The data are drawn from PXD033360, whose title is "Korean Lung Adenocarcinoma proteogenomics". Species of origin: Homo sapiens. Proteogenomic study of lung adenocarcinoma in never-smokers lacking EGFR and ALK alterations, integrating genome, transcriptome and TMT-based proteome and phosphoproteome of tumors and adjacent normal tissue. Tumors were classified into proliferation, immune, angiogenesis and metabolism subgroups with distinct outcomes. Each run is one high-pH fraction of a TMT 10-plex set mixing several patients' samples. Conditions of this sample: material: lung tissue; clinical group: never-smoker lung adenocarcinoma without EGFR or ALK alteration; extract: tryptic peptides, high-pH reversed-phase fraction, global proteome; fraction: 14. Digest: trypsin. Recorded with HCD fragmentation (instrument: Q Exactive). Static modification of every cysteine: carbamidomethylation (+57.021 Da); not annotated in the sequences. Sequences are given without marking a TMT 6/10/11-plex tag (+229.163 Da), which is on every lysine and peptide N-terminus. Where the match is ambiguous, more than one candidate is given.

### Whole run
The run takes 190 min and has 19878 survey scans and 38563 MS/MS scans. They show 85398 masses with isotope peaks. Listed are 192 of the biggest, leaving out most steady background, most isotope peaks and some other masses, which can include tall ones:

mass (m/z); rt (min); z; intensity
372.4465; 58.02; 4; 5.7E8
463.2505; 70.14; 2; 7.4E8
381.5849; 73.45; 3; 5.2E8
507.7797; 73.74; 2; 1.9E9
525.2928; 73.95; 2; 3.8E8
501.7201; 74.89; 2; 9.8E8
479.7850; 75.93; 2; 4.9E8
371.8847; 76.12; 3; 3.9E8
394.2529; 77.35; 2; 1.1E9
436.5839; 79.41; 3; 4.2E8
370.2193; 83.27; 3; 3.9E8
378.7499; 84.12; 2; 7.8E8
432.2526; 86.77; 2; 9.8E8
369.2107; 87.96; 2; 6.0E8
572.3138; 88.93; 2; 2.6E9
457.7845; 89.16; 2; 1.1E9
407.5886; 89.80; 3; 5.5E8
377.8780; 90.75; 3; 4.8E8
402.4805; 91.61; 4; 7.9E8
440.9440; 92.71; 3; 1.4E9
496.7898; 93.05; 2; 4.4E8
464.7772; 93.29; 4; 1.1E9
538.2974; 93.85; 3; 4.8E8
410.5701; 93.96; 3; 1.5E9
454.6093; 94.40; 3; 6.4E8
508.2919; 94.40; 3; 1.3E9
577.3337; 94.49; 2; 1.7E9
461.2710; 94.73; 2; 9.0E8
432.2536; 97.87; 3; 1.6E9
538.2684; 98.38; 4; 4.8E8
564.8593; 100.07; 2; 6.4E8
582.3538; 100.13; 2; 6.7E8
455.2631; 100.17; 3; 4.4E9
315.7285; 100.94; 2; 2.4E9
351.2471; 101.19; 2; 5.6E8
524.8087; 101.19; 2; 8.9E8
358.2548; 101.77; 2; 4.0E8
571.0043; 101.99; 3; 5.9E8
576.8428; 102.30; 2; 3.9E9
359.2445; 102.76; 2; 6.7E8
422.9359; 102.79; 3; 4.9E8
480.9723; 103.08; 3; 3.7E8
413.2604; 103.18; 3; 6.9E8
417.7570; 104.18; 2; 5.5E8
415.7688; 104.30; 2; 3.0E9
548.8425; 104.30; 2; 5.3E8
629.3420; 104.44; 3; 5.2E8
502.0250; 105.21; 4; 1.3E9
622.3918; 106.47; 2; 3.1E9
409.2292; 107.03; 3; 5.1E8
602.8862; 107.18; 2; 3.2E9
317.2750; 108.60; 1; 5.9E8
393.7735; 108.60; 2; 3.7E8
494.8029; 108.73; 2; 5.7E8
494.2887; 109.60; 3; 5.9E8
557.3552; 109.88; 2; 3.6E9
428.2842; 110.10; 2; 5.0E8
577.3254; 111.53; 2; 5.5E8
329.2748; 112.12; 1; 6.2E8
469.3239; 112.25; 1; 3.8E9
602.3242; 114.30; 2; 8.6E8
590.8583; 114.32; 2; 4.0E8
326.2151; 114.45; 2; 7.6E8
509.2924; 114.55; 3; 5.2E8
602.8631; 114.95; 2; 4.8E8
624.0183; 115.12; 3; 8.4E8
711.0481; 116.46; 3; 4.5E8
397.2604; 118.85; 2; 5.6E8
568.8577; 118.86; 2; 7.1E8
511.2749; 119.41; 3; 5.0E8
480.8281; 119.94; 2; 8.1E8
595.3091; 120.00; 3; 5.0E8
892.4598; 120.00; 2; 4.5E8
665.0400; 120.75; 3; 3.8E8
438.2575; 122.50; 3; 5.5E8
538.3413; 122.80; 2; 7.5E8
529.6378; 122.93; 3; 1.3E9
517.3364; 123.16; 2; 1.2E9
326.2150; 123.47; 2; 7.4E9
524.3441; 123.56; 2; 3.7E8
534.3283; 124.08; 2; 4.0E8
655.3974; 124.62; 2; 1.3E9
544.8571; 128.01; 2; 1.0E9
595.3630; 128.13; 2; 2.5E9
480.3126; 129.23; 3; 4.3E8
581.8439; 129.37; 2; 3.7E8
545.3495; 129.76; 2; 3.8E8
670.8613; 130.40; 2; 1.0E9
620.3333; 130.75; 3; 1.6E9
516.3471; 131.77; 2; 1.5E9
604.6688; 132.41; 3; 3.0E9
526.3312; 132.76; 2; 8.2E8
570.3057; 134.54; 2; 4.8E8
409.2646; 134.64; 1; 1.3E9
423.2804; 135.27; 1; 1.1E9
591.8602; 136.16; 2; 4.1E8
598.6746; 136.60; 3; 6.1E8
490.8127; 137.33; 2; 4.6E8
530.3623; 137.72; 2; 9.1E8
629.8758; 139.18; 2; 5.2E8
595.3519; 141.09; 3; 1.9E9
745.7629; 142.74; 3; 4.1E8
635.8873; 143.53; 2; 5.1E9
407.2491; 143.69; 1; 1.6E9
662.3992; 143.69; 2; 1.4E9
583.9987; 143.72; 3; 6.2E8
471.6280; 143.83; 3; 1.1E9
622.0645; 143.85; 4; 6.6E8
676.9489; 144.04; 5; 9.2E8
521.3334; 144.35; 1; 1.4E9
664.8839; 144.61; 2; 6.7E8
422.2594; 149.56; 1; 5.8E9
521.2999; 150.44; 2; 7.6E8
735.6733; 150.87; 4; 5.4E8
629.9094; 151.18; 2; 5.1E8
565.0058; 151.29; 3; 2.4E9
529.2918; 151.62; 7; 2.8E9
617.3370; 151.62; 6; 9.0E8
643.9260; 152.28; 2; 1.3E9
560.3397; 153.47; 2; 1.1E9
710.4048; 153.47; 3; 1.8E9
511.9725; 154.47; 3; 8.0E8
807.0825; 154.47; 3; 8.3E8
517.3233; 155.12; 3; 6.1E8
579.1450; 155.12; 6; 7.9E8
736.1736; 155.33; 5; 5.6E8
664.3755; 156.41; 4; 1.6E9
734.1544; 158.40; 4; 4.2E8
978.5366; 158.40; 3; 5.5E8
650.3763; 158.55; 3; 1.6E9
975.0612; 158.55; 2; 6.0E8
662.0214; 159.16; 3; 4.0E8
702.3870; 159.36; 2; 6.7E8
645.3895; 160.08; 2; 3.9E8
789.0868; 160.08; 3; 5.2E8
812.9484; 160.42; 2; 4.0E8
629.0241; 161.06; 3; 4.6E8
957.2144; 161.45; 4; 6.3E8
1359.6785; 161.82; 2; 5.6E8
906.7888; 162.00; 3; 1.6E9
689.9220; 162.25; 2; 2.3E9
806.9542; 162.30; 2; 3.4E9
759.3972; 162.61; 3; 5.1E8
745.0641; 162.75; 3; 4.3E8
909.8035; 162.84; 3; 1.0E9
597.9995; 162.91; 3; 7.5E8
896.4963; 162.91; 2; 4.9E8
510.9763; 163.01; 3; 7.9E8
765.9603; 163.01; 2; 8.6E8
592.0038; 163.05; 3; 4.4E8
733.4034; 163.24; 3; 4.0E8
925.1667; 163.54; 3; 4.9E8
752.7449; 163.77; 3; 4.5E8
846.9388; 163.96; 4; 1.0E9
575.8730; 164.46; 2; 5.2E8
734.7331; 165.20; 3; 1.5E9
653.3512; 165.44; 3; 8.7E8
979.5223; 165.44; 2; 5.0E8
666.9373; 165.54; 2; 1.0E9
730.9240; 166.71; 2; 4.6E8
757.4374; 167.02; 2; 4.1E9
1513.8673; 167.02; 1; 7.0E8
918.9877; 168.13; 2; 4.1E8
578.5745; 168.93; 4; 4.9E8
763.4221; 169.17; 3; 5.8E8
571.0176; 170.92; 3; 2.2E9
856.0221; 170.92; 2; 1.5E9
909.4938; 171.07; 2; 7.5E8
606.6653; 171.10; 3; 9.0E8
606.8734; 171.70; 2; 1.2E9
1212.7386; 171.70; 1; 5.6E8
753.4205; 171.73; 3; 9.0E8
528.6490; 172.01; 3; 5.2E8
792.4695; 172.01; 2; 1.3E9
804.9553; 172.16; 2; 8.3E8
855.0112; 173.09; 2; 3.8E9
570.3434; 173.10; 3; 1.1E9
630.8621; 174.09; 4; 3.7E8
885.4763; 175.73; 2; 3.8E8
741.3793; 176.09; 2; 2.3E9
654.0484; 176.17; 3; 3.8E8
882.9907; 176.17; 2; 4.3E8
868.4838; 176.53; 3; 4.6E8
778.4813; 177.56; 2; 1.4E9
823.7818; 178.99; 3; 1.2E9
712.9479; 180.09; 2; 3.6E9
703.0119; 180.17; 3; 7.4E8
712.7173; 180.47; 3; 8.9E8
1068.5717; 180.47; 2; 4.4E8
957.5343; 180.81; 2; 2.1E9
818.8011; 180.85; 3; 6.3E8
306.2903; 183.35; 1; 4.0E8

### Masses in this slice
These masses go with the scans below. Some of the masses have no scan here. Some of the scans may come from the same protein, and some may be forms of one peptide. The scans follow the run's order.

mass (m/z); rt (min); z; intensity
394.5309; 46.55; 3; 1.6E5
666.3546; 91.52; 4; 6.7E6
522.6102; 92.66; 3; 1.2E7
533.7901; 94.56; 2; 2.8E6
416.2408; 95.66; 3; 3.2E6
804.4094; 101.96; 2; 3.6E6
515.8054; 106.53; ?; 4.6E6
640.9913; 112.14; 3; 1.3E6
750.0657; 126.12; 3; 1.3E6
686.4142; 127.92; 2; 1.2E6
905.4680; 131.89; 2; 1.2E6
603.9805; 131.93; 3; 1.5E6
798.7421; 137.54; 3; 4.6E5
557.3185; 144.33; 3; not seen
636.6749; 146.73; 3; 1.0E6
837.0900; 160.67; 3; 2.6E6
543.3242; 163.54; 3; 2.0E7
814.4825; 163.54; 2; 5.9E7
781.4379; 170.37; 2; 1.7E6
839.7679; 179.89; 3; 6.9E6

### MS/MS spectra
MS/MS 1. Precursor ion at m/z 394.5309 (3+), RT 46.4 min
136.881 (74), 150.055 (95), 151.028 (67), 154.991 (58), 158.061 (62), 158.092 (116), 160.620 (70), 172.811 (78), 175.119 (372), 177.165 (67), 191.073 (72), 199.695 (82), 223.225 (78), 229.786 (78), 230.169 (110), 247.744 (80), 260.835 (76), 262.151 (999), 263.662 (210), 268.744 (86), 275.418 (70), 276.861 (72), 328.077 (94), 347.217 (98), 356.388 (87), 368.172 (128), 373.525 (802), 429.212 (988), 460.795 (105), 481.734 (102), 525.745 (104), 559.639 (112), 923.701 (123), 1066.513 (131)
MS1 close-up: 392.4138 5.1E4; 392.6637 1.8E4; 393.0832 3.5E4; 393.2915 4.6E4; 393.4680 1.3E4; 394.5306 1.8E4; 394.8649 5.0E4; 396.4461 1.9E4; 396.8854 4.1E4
Peak labels: nothing assigned
Shortlist: no confident match

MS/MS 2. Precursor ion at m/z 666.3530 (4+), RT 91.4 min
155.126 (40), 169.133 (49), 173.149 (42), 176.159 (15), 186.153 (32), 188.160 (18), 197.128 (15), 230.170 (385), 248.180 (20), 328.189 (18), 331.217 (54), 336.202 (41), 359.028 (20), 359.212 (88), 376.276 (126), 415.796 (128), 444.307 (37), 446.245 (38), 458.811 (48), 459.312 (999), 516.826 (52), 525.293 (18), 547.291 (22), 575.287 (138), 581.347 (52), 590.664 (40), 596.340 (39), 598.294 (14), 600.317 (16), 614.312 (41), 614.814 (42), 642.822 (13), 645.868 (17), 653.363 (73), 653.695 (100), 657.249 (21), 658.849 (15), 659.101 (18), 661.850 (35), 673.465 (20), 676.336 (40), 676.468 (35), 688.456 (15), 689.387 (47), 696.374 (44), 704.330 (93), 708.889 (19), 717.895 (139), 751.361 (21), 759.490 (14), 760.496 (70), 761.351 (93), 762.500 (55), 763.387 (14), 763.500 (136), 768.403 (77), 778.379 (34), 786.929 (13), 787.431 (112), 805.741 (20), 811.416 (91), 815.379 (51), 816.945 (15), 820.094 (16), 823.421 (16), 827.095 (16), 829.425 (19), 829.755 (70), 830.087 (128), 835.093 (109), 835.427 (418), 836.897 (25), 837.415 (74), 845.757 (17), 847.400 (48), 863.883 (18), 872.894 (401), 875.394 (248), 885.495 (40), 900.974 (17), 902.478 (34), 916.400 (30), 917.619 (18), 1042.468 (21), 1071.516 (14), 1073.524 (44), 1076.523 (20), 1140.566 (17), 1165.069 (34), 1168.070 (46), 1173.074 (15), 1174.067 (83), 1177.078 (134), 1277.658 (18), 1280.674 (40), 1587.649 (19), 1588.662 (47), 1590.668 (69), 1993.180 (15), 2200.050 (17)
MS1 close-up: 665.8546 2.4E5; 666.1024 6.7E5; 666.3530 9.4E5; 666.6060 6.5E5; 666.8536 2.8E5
Peak labels: 459.312 y4^2, 872.894 b14^2, 230.170 cleaved tag, 875.394 b6, 717.895 y9^2, 575.287 b3, 415.796 y3^2, 376.276 y1, 787.431 y10-NH3^2, 653.695 y14^3 M+1, 704.330 b4, 761.351 b5, 359.212 b1, 768.403 y17^3, 653.363 y14^3, 331.217 a1, 516.826 y5^2, 581.347 y6^2, 815.379 b13^2, 169.133 int. PV-CO, 847.400 a6, 689.387 y8^2, 696.374 y15^3, 614.814 b9^2 M+1, 614.312 b9^2, 885.495 y12-NH3^2, 676.336 a4, 596.340 y12^3, 446.245 b2, 661.850 parent-NH3^4, 547.291 a3, 708.889 y9-H2O^2, 917.619 y4, 863.883 b14-H2O^2, 645.868 y7^2, 197.128 int. PV, 1071.516 b8, 642.822 b10^2
Shortlist:
1. ESEEGNPVRGSEEDSPKK with an M+1 precursor (high)

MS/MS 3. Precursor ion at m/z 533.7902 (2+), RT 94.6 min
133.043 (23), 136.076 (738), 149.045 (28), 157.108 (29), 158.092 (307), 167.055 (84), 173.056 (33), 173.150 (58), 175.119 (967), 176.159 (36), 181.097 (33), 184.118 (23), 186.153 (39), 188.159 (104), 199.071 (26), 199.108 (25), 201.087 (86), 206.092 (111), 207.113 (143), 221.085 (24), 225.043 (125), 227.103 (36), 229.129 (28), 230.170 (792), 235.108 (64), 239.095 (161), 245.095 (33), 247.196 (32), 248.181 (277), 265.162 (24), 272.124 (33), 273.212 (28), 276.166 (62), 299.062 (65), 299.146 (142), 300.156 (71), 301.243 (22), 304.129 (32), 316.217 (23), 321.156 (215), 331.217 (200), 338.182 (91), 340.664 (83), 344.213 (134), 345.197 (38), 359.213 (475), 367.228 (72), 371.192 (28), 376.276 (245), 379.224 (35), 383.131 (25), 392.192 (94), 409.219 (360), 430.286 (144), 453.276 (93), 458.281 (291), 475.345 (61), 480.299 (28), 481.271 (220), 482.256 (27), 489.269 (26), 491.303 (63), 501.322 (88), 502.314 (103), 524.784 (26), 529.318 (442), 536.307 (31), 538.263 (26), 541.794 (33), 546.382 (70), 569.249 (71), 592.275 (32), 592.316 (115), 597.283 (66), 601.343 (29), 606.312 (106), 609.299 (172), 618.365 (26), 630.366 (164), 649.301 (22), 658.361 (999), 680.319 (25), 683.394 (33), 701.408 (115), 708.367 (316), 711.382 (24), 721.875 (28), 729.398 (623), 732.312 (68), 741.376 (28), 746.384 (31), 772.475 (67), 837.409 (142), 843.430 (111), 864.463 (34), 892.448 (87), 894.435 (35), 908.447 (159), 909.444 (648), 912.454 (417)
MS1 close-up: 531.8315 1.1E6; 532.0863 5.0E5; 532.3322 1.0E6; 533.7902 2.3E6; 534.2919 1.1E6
Peak labels: 658.361 b4, 175.119 y1, 230.170 cleaved tag, 136.076 Y immonium, 729.398 b5, 359.213 b1, 529.318 b3, 409.219 y3, 708.367 y6, 158.092 y1-NH3, 458.281 b2, 321.156 y2-NH3, 331.217 a1, 609.299 y5, 630.366 a4, 430.286 a2, 207.113 int. AY-CO, 701.408 a5, 392.192 y3-NH3, 338.182 y2, 501.322 a3, 201.087 int. AE, 300.156 int. VAE, 235.108 int. AY, 272.124 int. AEA, 592.275 y5-NH3, 157.108 y1-H2O, 371.192 int. VAEA, 524.784 parent-H2O^2, 538.263 y4, 711.382 b5-H2O
Shortlist:
1. EVAEAYR (high)

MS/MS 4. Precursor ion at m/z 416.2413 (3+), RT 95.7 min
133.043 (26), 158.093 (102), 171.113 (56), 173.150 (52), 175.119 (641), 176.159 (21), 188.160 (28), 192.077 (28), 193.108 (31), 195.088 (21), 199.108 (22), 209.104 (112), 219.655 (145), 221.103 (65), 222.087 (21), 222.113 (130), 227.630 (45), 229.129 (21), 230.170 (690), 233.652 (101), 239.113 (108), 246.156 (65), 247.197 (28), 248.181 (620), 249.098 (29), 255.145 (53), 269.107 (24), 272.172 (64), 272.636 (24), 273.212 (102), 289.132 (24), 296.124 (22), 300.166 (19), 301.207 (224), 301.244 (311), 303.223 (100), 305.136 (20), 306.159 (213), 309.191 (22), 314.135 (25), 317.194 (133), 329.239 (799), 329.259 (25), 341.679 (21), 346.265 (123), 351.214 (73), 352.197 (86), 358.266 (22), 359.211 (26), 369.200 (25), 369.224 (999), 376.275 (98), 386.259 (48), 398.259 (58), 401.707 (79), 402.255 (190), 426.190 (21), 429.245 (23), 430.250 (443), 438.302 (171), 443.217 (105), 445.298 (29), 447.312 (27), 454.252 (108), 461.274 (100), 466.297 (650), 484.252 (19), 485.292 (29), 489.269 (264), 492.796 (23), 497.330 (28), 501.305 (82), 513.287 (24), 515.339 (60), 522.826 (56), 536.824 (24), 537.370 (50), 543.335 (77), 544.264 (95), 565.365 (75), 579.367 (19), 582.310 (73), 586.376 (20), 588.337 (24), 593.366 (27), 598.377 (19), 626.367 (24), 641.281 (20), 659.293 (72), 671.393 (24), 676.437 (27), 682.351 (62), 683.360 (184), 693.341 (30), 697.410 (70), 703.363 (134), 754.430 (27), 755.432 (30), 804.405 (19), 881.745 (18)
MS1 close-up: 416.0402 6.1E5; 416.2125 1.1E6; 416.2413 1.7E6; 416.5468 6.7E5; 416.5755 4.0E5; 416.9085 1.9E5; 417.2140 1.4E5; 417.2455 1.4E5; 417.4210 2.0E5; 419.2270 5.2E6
Peak labels: 369.224 y3, 329.239 b1, 230.170 cleaved tag, 466.297 b2, 175.119 y1, 301.244 a1, 438.302 a2, 158.093 y1-NH3, 233.652 b2^2, 352.197 y3-NH3, 565.365 b3, 351.214 y3-H2O, 272.172 y2, 682.351 y6, 255.145 y2-NH3, 537.370 a3, 314.135 int. PTD, 296.124 int. PTD-H2O, 341.679 y6^2, 484.252 y4
Shortlist:
1. VHVPTDPPR (high)
Apparently also in the isolation window: VCVDTHMR [z=3] - 306.159 y2, 443.217 y3, 489.269 b2, 544.264 y4, 588.337 b3, 659.293 y5, 703.363 b4

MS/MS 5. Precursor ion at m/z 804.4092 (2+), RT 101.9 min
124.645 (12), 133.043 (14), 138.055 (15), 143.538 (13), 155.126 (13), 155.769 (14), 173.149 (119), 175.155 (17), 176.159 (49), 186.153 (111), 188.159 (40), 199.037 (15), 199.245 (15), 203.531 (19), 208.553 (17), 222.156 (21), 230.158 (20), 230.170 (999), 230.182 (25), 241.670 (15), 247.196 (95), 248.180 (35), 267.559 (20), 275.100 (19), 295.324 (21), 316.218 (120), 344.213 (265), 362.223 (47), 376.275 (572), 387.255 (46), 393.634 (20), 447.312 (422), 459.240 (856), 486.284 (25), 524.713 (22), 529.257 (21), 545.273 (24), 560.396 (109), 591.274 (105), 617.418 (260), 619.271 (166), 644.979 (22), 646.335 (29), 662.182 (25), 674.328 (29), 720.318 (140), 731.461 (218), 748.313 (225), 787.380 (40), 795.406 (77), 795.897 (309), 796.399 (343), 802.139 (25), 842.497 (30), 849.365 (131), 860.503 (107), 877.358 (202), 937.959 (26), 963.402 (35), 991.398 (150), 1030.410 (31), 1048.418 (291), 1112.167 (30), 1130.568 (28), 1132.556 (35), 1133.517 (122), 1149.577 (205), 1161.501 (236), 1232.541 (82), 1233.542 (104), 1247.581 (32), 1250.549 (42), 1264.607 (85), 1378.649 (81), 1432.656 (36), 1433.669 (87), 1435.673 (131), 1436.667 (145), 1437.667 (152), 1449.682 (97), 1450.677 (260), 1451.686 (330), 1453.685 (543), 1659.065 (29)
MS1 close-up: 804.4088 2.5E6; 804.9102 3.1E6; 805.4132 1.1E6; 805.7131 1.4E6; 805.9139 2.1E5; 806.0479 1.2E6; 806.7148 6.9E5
Peak labels: 230.170 cleaved tag, 459.240 b2, 376.275 y1, 447.312 y2, 796.399 parent-NH3^2 M+1, 795.897 parent-NH3^2, 1048.418 b7, 344.213 b1, 617.418 y4, 1161.501 b8, 748.313 b4, 731.461 y5, 1149.577 y8, 877.358 b5, 619.271 b3, 991.398 b6, 720.318 a4, 849.365 a5, 316.218 a1, 560.396 y3, 860.503 y6, 591.274 a3, 1233.542 b9 M+1, 1264.607 y9, 1232.541 b9, 795.406 parent-H2O^2, 1132.556 y8-NH3, 963.402 a6, 1247.581 y9-NH3, 1030.410 b7-H2O, 842.497 y6-H2O, 133.043 C(cam) immonium
Shortlist:
1. NDCEENGLAK (high)

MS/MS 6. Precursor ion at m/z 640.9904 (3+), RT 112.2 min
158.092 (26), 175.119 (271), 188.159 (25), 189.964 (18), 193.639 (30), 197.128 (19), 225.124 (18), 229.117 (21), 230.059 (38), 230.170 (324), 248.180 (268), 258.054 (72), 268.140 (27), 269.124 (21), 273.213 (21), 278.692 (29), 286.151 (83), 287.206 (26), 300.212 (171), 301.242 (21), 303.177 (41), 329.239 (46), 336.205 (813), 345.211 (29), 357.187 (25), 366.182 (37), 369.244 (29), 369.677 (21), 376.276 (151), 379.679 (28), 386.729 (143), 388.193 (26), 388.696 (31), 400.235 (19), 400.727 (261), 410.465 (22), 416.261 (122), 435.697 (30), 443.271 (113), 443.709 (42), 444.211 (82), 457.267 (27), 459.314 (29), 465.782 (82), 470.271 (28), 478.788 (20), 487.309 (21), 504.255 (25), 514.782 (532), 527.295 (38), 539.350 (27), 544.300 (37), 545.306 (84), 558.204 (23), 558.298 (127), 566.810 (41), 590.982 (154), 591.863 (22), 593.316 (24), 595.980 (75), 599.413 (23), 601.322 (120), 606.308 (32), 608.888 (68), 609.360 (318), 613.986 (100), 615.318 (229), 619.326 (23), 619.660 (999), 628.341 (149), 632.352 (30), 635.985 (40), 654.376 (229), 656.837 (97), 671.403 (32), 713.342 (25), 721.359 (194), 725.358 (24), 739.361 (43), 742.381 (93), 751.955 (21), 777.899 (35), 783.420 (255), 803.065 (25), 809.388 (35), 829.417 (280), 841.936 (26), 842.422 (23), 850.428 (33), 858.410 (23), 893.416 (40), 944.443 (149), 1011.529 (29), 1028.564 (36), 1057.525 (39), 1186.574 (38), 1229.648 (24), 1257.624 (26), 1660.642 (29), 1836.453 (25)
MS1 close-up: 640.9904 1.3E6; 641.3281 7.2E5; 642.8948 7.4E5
Peak labels: 619.660 parent-CH4SO^3, 336.205 b4^2, 514.782 b7^2, 230.170 cleaved tag, 829.417 y7-CH4SO, 175.119 y1, 400.727 b5^2, 783.420 b5-NH3, 615.318 b9^2, 654.376 b4-NH3, 628.341 y5-CH4SO, 944.443 y8-CH4SO, 558.298 b8^2, 416.261 y3, 742.381 y6-CH4SO, 545.306 y4, 286.151 y2-NH3, 303.177 y2, 893.416 y7, 1057.525 y9-CH4SO, 1186.574 y10-CH4SO, 527.295 y4-H2O, 1028.564 b7, 606.308 b9-H2O^2, 671.403 b4, 193.639 b1^2, 1011.529 b7-NH3, 278.692 b3^2, 457.267 b6^2, 539.350 b3-NH3, 158.092 y1-NH3
Shortlist:
1. RIGDELDSNM[Oxidation]ELQR (high)

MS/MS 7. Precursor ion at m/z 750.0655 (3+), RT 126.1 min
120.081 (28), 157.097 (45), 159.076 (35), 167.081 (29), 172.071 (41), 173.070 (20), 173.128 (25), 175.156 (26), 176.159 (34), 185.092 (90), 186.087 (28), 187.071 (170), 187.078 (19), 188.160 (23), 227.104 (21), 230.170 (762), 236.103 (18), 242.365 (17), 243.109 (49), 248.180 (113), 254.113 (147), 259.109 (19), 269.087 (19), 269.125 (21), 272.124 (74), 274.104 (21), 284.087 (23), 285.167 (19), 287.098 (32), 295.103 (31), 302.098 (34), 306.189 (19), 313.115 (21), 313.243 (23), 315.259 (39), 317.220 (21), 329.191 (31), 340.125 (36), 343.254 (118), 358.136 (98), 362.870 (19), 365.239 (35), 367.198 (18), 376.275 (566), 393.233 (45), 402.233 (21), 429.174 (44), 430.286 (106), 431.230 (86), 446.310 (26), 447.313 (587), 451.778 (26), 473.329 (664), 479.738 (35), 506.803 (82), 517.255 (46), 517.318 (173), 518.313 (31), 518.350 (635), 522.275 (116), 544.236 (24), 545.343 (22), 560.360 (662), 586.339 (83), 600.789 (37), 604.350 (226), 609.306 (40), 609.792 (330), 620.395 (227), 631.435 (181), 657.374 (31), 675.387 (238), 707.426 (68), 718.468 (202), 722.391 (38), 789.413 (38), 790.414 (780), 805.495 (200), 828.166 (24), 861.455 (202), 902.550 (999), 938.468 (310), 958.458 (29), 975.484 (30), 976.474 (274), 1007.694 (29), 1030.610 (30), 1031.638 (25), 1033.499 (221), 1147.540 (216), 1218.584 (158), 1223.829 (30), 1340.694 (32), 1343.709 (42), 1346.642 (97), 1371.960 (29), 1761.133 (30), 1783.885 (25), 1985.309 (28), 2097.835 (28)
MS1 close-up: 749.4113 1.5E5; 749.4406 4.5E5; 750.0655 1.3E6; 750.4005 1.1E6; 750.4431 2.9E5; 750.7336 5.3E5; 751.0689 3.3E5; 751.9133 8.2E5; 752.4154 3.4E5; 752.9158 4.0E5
Peak labels: 902.550 y7, 790.414 b6, 230.170 cleaved tag, 518.350 y3, 447.313 y2, 376.275 y1, 976.474 b8, 675.387 b5, 604.350 b4, 1033.499 b9, 1147.540 b10, 718.468 y5, 861.455 b7, 805.495 y6, 631.435 y4, 517.318 b3, 187.071 int. AD, 1218.584 b11, 254.113 int. PSS-H2O, 343.254 b1, 430.286 b2, 358.136 int. AN[Deamidated]GN, 1346.642 b12, 185.092 int. PS, 586.339 b4-H2O, 506.803 y8-H2O^2, 272.124 int. PSS, 243.109 int. GNA, 157.097 int. PS-CO, 172.071 int. GN, 315.259 a1, 159.076 int. SA, 302.098 int. DAN[Deamidated], 287.098 int. N[Deamidated]GN, 657.374 b5-H2O, 1030.610 y8, 958.458 b8-H2O, 167.081 int. PS-H2O, 186.087 int. NA, 451.778 y7^2, 274.104 int. SAD
Shortlist:
1. LSSSADAN[Deamidated]GNAQPSSLAAK (high)

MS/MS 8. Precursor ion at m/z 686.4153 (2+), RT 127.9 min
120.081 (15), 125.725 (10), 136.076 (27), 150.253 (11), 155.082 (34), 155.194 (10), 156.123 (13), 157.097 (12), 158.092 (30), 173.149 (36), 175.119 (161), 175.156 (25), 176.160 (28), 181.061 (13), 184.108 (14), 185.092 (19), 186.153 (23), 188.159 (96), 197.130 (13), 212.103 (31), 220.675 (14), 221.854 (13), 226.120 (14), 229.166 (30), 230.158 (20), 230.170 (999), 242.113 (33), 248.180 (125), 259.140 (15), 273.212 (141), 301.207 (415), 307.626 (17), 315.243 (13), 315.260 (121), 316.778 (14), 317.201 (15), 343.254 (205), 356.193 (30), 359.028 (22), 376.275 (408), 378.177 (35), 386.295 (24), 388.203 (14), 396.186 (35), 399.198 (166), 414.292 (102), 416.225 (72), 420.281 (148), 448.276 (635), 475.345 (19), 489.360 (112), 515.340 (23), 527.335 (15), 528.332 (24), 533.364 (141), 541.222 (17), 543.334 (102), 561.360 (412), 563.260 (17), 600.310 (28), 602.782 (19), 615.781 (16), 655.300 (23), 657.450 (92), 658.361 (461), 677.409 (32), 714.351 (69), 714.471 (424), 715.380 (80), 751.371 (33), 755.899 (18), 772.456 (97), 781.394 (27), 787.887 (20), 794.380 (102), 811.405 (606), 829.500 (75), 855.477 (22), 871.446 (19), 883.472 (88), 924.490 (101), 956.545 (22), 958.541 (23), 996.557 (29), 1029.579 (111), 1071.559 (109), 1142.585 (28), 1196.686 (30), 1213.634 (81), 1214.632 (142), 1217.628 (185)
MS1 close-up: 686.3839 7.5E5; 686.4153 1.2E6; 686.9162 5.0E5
Peak labels: 230.170 cleaved tag, 658.361 b4, 714.471 y5, 376.275 y1, 343.254 b1, 315.260 a1, 489.360 y2, 1029.579 y8, 414.292 b2, 543.334 b3, 657.450 y4, 883.472 b7, 715.380 b5, 829.500 y6, 677.409 parent-H2O^2, 996.557 b8, 386.295 a2, 958.541 y7, 515.340 a3, 855.477 a7, 226.120 int. GPA
Shortlist:
1. LAEDGPAIK (high)
Apparently also in the isolation window: AFIPGGPSPGSR [z=2] - 175.119 y1, 416.225 y4, 448.276 b2, 561.360 b3, 600.310 y6, 714.351 y8, 772.456 b6, 811.405 y9, 924.490 y10, 956.545 b8, 1071.559 y11

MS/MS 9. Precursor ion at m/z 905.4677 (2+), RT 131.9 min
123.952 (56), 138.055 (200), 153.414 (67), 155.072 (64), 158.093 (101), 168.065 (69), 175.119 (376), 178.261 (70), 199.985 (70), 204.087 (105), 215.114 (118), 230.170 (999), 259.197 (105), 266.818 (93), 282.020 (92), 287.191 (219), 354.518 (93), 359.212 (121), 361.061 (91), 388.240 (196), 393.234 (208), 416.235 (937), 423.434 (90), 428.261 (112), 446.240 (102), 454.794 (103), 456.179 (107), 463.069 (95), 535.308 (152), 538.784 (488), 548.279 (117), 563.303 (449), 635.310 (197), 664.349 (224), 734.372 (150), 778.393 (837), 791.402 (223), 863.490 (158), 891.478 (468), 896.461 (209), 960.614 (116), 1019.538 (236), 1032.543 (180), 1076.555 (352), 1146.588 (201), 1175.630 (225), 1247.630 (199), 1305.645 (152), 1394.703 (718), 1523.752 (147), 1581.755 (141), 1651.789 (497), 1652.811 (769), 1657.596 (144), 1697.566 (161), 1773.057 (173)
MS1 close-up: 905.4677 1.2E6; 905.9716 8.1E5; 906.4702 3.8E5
Peak labels: 230.170 cleaved tag, 416.235 b2, 778.393 b5, 1394.703 y14, 891.478 b6, 563.303 b3, 175.119 y1, 1076.555 b8, 1019.538 b7, 1175.630 b9, 664.349 b4, 791.402 y9, 287.191 b1, 896.461 parent-H2O^2, 1146.588 y12, 1247.630 y13, 635.310 y7, 388.240 a2, 1032.543 y11, 535.308 a3, 1523.752 y15, 215.114 y2-NH3, 548.279 y6, 259.197 a1, 158.093 y1-NH3
Shortlist:
1. GEFTNLQGVSAASSGR (high)

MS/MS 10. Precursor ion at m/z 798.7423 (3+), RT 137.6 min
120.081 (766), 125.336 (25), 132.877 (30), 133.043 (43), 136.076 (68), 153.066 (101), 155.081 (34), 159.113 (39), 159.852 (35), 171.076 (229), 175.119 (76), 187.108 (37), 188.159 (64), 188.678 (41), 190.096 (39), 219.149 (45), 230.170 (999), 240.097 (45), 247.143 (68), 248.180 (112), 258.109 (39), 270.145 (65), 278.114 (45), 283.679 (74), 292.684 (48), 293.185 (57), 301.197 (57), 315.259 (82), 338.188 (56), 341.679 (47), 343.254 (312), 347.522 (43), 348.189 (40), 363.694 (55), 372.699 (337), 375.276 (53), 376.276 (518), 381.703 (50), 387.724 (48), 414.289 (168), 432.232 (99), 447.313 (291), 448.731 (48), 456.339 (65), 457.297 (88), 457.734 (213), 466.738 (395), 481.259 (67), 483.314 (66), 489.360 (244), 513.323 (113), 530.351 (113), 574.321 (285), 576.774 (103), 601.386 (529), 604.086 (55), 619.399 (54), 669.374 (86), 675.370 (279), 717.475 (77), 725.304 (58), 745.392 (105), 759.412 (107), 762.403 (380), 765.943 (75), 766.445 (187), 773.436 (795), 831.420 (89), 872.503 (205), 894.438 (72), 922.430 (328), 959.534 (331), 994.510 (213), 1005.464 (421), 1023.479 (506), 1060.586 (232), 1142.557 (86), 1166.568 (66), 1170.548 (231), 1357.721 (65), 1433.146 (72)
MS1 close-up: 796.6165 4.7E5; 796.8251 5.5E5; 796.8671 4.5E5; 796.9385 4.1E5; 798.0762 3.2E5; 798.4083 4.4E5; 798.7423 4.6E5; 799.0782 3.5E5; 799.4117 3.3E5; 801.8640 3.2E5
Peak labels: 230.170 cleaved tag, 773.436 y6-CH4SO, 120.081 F immonium, 601.386 y4-CH4SO, 376.276 y1, 1023.479 b7, 1005.464 b7-H2O, 762.403 b5, 959.534 y8-CH4SO, 922.430 b6, 343.254 b1, 447.313 y2, 574.321 b3, 675.370 b4, 1060.586 y9-CH4SO, 1170.548 b8, 872.503 y7-CH4SO, 414.289 b2, 530.351 y3-CH4SO, 1142.557 a8, 315.259 a1, 894.438 a6, 381.703 y5-H2O^2, 133.043 C(cam) immonium, 348.189 int. TFV
Shortlist:
1. LACTSCTFVTSVGDAM[Oxidation]AK with an M+1 precursor (fairly high)

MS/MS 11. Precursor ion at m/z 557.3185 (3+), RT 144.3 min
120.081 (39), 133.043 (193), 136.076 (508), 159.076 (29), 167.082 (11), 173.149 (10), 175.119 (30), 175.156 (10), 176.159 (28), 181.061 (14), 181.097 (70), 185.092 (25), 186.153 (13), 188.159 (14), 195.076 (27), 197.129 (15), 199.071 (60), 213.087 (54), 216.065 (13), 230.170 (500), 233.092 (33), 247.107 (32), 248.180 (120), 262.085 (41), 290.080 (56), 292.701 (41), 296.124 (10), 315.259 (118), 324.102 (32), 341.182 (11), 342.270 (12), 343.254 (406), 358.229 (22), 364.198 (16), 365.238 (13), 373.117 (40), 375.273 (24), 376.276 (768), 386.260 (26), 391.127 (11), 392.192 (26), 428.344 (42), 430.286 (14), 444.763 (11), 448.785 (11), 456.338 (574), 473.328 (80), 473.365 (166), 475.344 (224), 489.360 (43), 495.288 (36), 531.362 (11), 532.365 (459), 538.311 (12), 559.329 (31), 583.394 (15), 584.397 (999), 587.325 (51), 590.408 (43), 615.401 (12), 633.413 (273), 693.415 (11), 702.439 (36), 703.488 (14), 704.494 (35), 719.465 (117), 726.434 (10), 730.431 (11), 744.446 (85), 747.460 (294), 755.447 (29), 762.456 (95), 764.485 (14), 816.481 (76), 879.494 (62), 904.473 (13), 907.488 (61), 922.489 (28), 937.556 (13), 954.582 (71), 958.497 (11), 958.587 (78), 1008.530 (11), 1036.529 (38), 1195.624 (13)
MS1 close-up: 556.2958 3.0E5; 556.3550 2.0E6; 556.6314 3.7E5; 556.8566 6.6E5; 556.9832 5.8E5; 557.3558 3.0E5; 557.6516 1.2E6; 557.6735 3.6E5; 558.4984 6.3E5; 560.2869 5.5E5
Peak labels: 584.397 b3, 376.276 y1, 456.338 b2, 136.076 Y immonium, 230.170 cleaved tag, 532.365 y3, 343.254 b1, 747.460 b4, 633.413 y4, 475.344 y2, 133.043 C(cam) immonium, 315.259 a1, 719.465 a4, 762.456 y5, 744.446 y5-H2O, 879.494 a5, 907.488 b5, 290.080 int. CE, 428.344 a2, 262.085 int. CE-CO, 373.117 int. CET-H2O, 1036.529 b6, 324.102 int. YC, 159.076 int. TG, 922.489 y6, 904.473 y6-H2O, 615.401 y4-H2O, 730.431 b4-NH3, 391.127 int. CET
Shortlist:
1. LLQYCETGVK with an M+1 precursor (high)

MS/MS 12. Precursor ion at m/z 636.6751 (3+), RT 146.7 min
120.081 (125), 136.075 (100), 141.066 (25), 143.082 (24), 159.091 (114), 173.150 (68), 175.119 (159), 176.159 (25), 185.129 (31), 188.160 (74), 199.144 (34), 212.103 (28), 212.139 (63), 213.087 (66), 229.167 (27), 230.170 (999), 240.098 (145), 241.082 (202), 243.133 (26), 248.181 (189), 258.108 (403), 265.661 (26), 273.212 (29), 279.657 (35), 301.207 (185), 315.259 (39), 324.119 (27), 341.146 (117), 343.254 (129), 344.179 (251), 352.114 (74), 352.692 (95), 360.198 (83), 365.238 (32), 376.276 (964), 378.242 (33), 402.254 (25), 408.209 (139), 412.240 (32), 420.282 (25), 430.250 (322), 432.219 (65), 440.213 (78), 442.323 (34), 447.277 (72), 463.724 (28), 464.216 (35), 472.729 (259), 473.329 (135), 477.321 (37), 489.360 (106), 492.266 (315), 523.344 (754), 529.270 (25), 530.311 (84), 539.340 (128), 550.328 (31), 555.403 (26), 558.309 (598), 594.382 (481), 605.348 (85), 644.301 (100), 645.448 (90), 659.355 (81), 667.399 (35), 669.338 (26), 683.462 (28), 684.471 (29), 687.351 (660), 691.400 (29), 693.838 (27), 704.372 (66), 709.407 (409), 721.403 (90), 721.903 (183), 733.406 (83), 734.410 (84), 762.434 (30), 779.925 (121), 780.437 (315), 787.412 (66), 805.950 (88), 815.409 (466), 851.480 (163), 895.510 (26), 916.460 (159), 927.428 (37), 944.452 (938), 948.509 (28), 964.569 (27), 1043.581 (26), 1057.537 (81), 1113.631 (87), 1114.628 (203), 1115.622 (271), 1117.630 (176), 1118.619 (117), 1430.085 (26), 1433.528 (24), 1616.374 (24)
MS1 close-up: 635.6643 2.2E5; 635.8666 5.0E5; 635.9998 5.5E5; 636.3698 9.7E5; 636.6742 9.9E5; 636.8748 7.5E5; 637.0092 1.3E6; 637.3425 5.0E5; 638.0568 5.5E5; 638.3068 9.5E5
Peak labels: 230.170 cleaved tag, 376.276 y1, 944.452 b6, 523.344 y2, 687.351 b4, 558.309 b3, 594.382 y3, 815.409 b5, 709.407 y4, 258.108 int. Q[Deamidated]Q, 430.250 b2, 301.207 b1, 851.480 y6, 916.460 a6, 120.081 F immonium, 530.311 a3, 1057.537 b7, 659.355 a4, 787.412 a5, 927.428 b6-NH3, 412.240 b2-H2O, 185.129 int. LA, 762.434 y5-H2O, 691.400 y4-H2O, 273.212 a1, 964.569 y7, 669.338 b4-H2O, 243.133 int. EL, 402.254 a2, 143.082 int. AA
Shortlist:
1. AQ[Deamidated]QEQELAADAFK (high)

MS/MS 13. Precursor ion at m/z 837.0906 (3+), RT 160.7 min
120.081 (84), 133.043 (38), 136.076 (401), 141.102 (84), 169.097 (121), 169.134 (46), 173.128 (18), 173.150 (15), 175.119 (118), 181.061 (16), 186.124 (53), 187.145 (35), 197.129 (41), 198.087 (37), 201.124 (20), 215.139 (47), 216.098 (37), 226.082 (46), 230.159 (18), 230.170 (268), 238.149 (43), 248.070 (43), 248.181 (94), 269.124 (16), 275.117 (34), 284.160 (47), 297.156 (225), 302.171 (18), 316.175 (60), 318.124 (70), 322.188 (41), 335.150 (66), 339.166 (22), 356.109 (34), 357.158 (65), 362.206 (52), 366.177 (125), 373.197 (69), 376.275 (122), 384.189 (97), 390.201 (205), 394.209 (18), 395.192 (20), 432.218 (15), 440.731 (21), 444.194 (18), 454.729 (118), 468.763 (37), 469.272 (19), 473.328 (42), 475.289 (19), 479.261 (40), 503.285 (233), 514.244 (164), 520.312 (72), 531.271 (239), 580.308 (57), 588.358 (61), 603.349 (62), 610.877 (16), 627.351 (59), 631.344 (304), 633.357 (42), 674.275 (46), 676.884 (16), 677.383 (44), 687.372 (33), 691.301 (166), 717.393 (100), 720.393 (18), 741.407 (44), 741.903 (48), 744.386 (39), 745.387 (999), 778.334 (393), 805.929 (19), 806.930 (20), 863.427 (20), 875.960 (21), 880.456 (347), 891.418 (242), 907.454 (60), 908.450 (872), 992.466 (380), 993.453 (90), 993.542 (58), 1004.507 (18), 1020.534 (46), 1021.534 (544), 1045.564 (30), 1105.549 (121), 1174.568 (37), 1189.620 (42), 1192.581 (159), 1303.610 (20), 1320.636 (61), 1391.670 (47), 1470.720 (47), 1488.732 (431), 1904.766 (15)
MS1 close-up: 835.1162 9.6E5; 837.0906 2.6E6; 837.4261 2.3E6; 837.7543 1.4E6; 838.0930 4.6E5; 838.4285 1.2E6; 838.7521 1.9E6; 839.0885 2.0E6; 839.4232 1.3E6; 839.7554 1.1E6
Peak labels: 745.387 b4, 908.450 b5, 1021.534 b6, 1488.732 y13, 136.076 Y immonium, 778.334 y6, 992.466 y8, 880.456 a5, 631.344 b3, 230.170 cleaved tag, 891.418 y7, 531.271 y4, 503.285 b2, 297.156 int. PAQ, 390.201 b1, 691.301 y5, 514.244 y4-NH3, 1192.581 y10, 169.097 int. PA, 1105.549 y9, 175.119 y1, 717.393 a4, 384.189 int. PAQS, 141.102 int. PA-CO, 318.124 y2-NH3, 335.150 y2, 357.158 int. CPV, 603.349 a3, 1320.636 y11, 993.542 a6, 362.206 a1, 215.139 int. LT, 284.160 int. SLT-H2O, 1391.670 y12, 1470.720 y13-H2O, 169.134 int. PV-CO, 674.275 y5-NH3, 248.070 int. SC, 1189.620 b8, 197.129 int. PV, 133.043 C(cam) immonium, 198.087 int. QS-H2O, 216.098 int. QS, 1174.568 y10-H2O, 187.145 int. LT-CO, 201.124 int. SL, 1303.610 y11-NH3, 475.289 a2, 173.128 int. SL-CO, 1004.507 b6-NH3, 302.171 int. SLT, 444.194 int. SCPV
Shortlist:
1. CLQNYIPAQSLTLSCPVCR (high)

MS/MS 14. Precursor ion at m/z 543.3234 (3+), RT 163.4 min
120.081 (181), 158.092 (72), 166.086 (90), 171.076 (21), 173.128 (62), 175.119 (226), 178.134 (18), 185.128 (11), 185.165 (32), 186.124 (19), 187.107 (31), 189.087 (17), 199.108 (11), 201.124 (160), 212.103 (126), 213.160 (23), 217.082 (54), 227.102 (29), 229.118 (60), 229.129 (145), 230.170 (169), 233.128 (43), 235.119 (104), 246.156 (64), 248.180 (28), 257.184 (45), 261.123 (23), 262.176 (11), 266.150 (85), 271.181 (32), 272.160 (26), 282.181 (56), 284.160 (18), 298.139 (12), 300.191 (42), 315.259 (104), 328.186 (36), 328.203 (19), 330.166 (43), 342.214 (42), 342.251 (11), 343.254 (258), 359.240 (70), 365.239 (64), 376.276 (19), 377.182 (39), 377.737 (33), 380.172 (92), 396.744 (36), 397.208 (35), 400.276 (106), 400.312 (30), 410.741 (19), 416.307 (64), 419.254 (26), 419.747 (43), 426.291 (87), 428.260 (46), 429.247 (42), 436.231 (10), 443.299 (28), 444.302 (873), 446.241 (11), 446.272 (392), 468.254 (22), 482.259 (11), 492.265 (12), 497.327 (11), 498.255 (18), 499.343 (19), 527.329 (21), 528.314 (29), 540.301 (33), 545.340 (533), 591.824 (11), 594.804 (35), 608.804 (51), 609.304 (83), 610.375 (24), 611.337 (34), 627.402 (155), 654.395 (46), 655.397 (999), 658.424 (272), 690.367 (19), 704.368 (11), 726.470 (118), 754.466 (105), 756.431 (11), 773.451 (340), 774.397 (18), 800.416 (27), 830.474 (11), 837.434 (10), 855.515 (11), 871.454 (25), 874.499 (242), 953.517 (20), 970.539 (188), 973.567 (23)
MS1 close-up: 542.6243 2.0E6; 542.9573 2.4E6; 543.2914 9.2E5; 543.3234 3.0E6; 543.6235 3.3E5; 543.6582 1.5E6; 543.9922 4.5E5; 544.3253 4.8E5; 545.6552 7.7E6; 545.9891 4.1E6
Peak labels: 655.397 b4, 444.302 b2, 545.340 y5, 446.272 y4, 773.451 y7, 658.424 y6, 343.254 b1, 874.499 y8, 175.119 y1, 970.539 b7, 230.170 cleaved tag, 201.124 int. VT, 627.402 a4, 229.129 y2-NH3, 212.103 int. PN, 726.470 a5, 754.466 b5, 315.259 a1, 426.291 b2-H2O, 158.092 y1-NH3, 359.240 y3, 246.156 y2, 416.307 a2, 173.128 int. VT-CO, 229.118 int. DI, 282.181 int. IVS-H2O, 217.082 int. TD, 428.260 y4-H2O, 330.166 int. TDI, 342.214 y3-NH3, 300.191 int. IVS, 429.247 y4-NH3, 328.186 int. DIV, 185.165 int. IV-CO, 187.107 int. VS, 528.314 y5-NH3, 272.160 int. SIA, 973.567 y9, 213.160 int. IV, 527.329 y5-H2O, 953.517 b7-NH3, 189.087 int. TD-CO, 185.128 int. IA, 199.108 int. TP, 756.431 y7-NH3, 855.515 b6
Shortlist:
1. LTPNVTDIVSIAR (high)

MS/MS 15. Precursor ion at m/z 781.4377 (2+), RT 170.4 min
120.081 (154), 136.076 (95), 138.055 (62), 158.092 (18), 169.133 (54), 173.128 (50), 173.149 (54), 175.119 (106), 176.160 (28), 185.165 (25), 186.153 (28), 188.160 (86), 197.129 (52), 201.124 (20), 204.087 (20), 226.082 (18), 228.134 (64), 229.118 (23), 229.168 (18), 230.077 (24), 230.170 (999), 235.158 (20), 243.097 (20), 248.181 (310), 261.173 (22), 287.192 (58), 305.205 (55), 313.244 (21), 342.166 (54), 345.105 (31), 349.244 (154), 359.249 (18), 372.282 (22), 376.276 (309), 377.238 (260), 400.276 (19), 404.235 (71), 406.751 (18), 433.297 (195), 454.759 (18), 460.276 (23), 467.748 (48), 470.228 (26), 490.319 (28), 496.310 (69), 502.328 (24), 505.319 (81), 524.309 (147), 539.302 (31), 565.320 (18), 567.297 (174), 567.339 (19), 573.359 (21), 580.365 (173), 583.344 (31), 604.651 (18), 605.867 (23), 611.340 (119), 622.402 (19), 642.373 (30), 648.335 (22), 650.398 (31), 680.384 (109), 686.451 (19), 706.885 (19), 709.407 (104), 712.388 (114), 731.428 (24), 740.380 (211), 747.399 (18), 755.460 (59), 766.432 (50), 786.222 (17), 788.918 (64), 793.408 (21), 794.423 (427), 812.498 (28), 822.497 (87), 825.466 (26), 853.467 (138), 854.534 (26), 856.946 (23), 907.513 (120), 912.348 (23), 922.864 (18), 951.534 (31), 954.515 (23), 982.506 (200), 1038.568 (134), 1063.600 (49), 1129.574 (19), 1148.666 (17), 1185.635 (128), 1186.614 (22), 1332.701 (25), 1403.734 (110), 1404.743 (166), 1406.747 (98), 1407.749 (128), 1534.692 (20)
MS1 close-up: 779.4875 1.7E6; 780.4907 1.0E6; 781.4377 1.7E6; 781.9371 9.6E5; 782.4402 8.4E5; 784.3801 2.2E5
Peak labels: 230.170 cleaved tag, 376.276 y1, 377.238 b1, 740.380 b4, 982.506 b6, 433.297 y2, 580.365 y3, 120.081 F immonium, 349.244 a1, 524.309 b2, 853.467 b5, 1038.568 y7, 1185.635 y8, 611.340 b3, 712.388 a4, 709.407 y4, 822.497 y5, 496.310 a2, 583.344 a3, 951.534 y6, 825.466 a5, 954.515 a6, 1129.574 b7, 359.249 y1-NH3
Shortlist:
1. FFSELEFGK (high)

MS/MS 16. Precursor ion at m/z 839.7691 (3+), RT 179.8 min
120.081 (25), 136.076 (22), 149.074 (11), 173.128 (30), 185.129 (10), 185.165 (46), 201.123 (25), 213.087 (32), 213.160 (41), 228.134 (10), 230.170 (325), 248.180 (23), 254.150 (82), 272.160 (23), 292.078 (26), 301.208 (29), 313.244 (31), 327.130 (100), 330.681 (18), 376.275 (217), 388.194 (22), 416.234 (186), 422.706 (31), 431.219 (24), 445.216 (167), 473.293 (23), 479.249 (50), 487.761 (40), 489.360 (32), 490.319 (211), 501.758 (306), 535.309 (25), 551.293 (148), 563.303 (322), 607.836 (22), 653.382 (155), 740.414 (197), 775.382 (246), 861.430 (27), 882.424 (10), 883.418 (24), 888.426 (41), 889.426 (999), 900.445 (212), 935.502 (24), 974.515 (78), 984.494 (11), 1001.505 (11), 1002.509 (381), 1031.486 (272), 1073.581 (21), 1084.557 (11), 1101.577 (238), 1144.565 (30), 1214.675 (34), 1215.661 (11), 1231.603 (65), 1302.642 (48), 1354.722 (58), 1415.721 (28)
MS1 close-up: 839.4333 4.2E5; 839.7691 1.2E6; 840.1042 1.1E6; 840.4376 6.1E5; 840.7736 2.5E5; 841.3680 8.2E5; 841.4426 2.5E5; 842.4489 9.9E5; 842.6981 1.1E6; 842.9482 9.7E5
Peak labels: 889.426 b6, 1002.509 b7, 230.170 cleaved tag, 563.303 b3, 1031.486 y6, 775.382 b5, 1101.577 b8, 376.275 y1, 900.445 y5, 490.319 y2, 740.414 y4, 416.234 b2, 653.382 y3, 327.130 int. PDN, 254.150 int. IAS-H2O, 974.515 a7, 1231.603 y8, 1354.722 b11-H2O, 1302.642 y9, 185.165 int. IV-CO, 213.160 int. IV, 213.087 int. PD, 1144.565 y7, 173.128 int. SI-CO, 301.208 b1, 1415.721 y10, 861.430 a6, 292.078 int. MC, 201.123 int. SI, 535.309 a3, 120.081 F immonium, 883.418 y5-NH3, 272.160 int. IAS, 473.293 y2-NH3, 136.076 Y immonium, 1073.581 a8, 984.494 b7-H2O, 1084.557 b8-NH3, 228.134 int. NI, 185.129 int. IA
Shortlist:
1. ADFPDNIVIASIMCSYNK with an M+1 precursor (high)

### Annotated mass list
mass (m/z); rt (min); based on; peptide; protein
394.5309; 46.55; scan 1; unassigned; -
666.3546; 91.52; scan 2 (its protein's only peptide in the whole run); ESEEGNPVRGSEEDSPKK with an M+1 precursor; HTATSF1 (rests on one peptide)
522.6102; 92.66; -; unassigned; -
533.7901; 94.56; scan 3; EVAEAYR; ALDH1L2
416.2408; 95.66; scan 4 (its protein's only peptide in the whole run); VHVPTDPPR; FBXW9 (rests on one peptide)
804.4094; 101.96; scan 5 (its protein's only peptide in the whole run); NDCEENGLAK; HTATSF1 (rests on one peptide)
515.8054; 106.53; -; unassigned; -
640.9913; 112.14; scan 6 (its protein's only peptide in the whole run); RIGDELDSNM[Oxidation]ELQR; BAX (rests on one peptide)
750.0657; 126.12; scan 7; LSSSADAN[Deamidated]GNAQPSSLAAK; SORBS1
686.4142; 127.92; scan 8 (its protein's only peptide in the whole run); LAEDGPAIK; MAGI3 (rests on one peptide)
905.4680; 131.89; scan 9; GEFTNLQGVSAASSGR; TRIM3
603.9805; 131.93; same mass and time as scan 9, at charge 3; GEFTNLQGVSAASSGR; TRIM3
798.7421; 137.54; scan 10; LACTSCTFVTSVGDAM[Oxidation]AK with an M+1 precursor; POGZ
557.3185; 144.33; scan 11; LLQYCETGVK with an M+1 precursor; ALDH1L2
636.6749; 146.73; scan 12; AQ[Deamidated]QEQELAADAFK; PRKCSH
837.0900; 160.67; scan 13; CLQNYIPAQSLTLSCPVCR; TRIM3
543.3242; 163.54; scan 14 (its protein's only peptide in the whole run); LTPNVTDIVSIAR; DPYD (rests on one peptide)
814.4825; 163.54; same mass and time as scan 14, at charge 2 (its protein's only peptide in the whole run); LTPNVTDIVSIAR; DPYD (rests on one peptide)
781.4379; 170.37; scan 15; FFSELEFGK; SORBS1
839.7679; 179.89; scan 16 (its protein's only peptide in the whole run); ADFPDNIVIASIMCSYNK with an M+1 precursor; DPYD (rests on one peptide)

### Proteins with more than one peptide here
- Scans 2 and 5: 2 peptides of 17S U2 SnRNP complex component HTATSF1 (HTATSF1, O43719). These scans cover residues 484-501 and 510-519 of its 755 residues.
- Scans 3 and 11: 2 peptides of Mitochondrial 10-formyltetrahydrofolate dehydrogenase (ALDH1L2, Q3SY69). These scans cover residues 90-96 and 779-788 of its 923 residues.
- Scans 7 and 15: 2 peptides of Sorbin and SH3 domain-containing protein 1 (SORBS1, Q9BX66). These scans cover residues 114-132 and 570-578 of its 1292 residues.
- Scans 9 and 13: 2 peptides of Tripartite motif-containing protein 3 (TRIM3, O75382). These scans cover residues 45-63 and 484-499 of its 744 residues.
- Scans 14 and 16: 2 peptides of Dihydropyrimidine dehydrogenase [NADP(+)] (DPYD, Q12882). These scans cover residues 630-647 and 710-722 of its 1025 residues.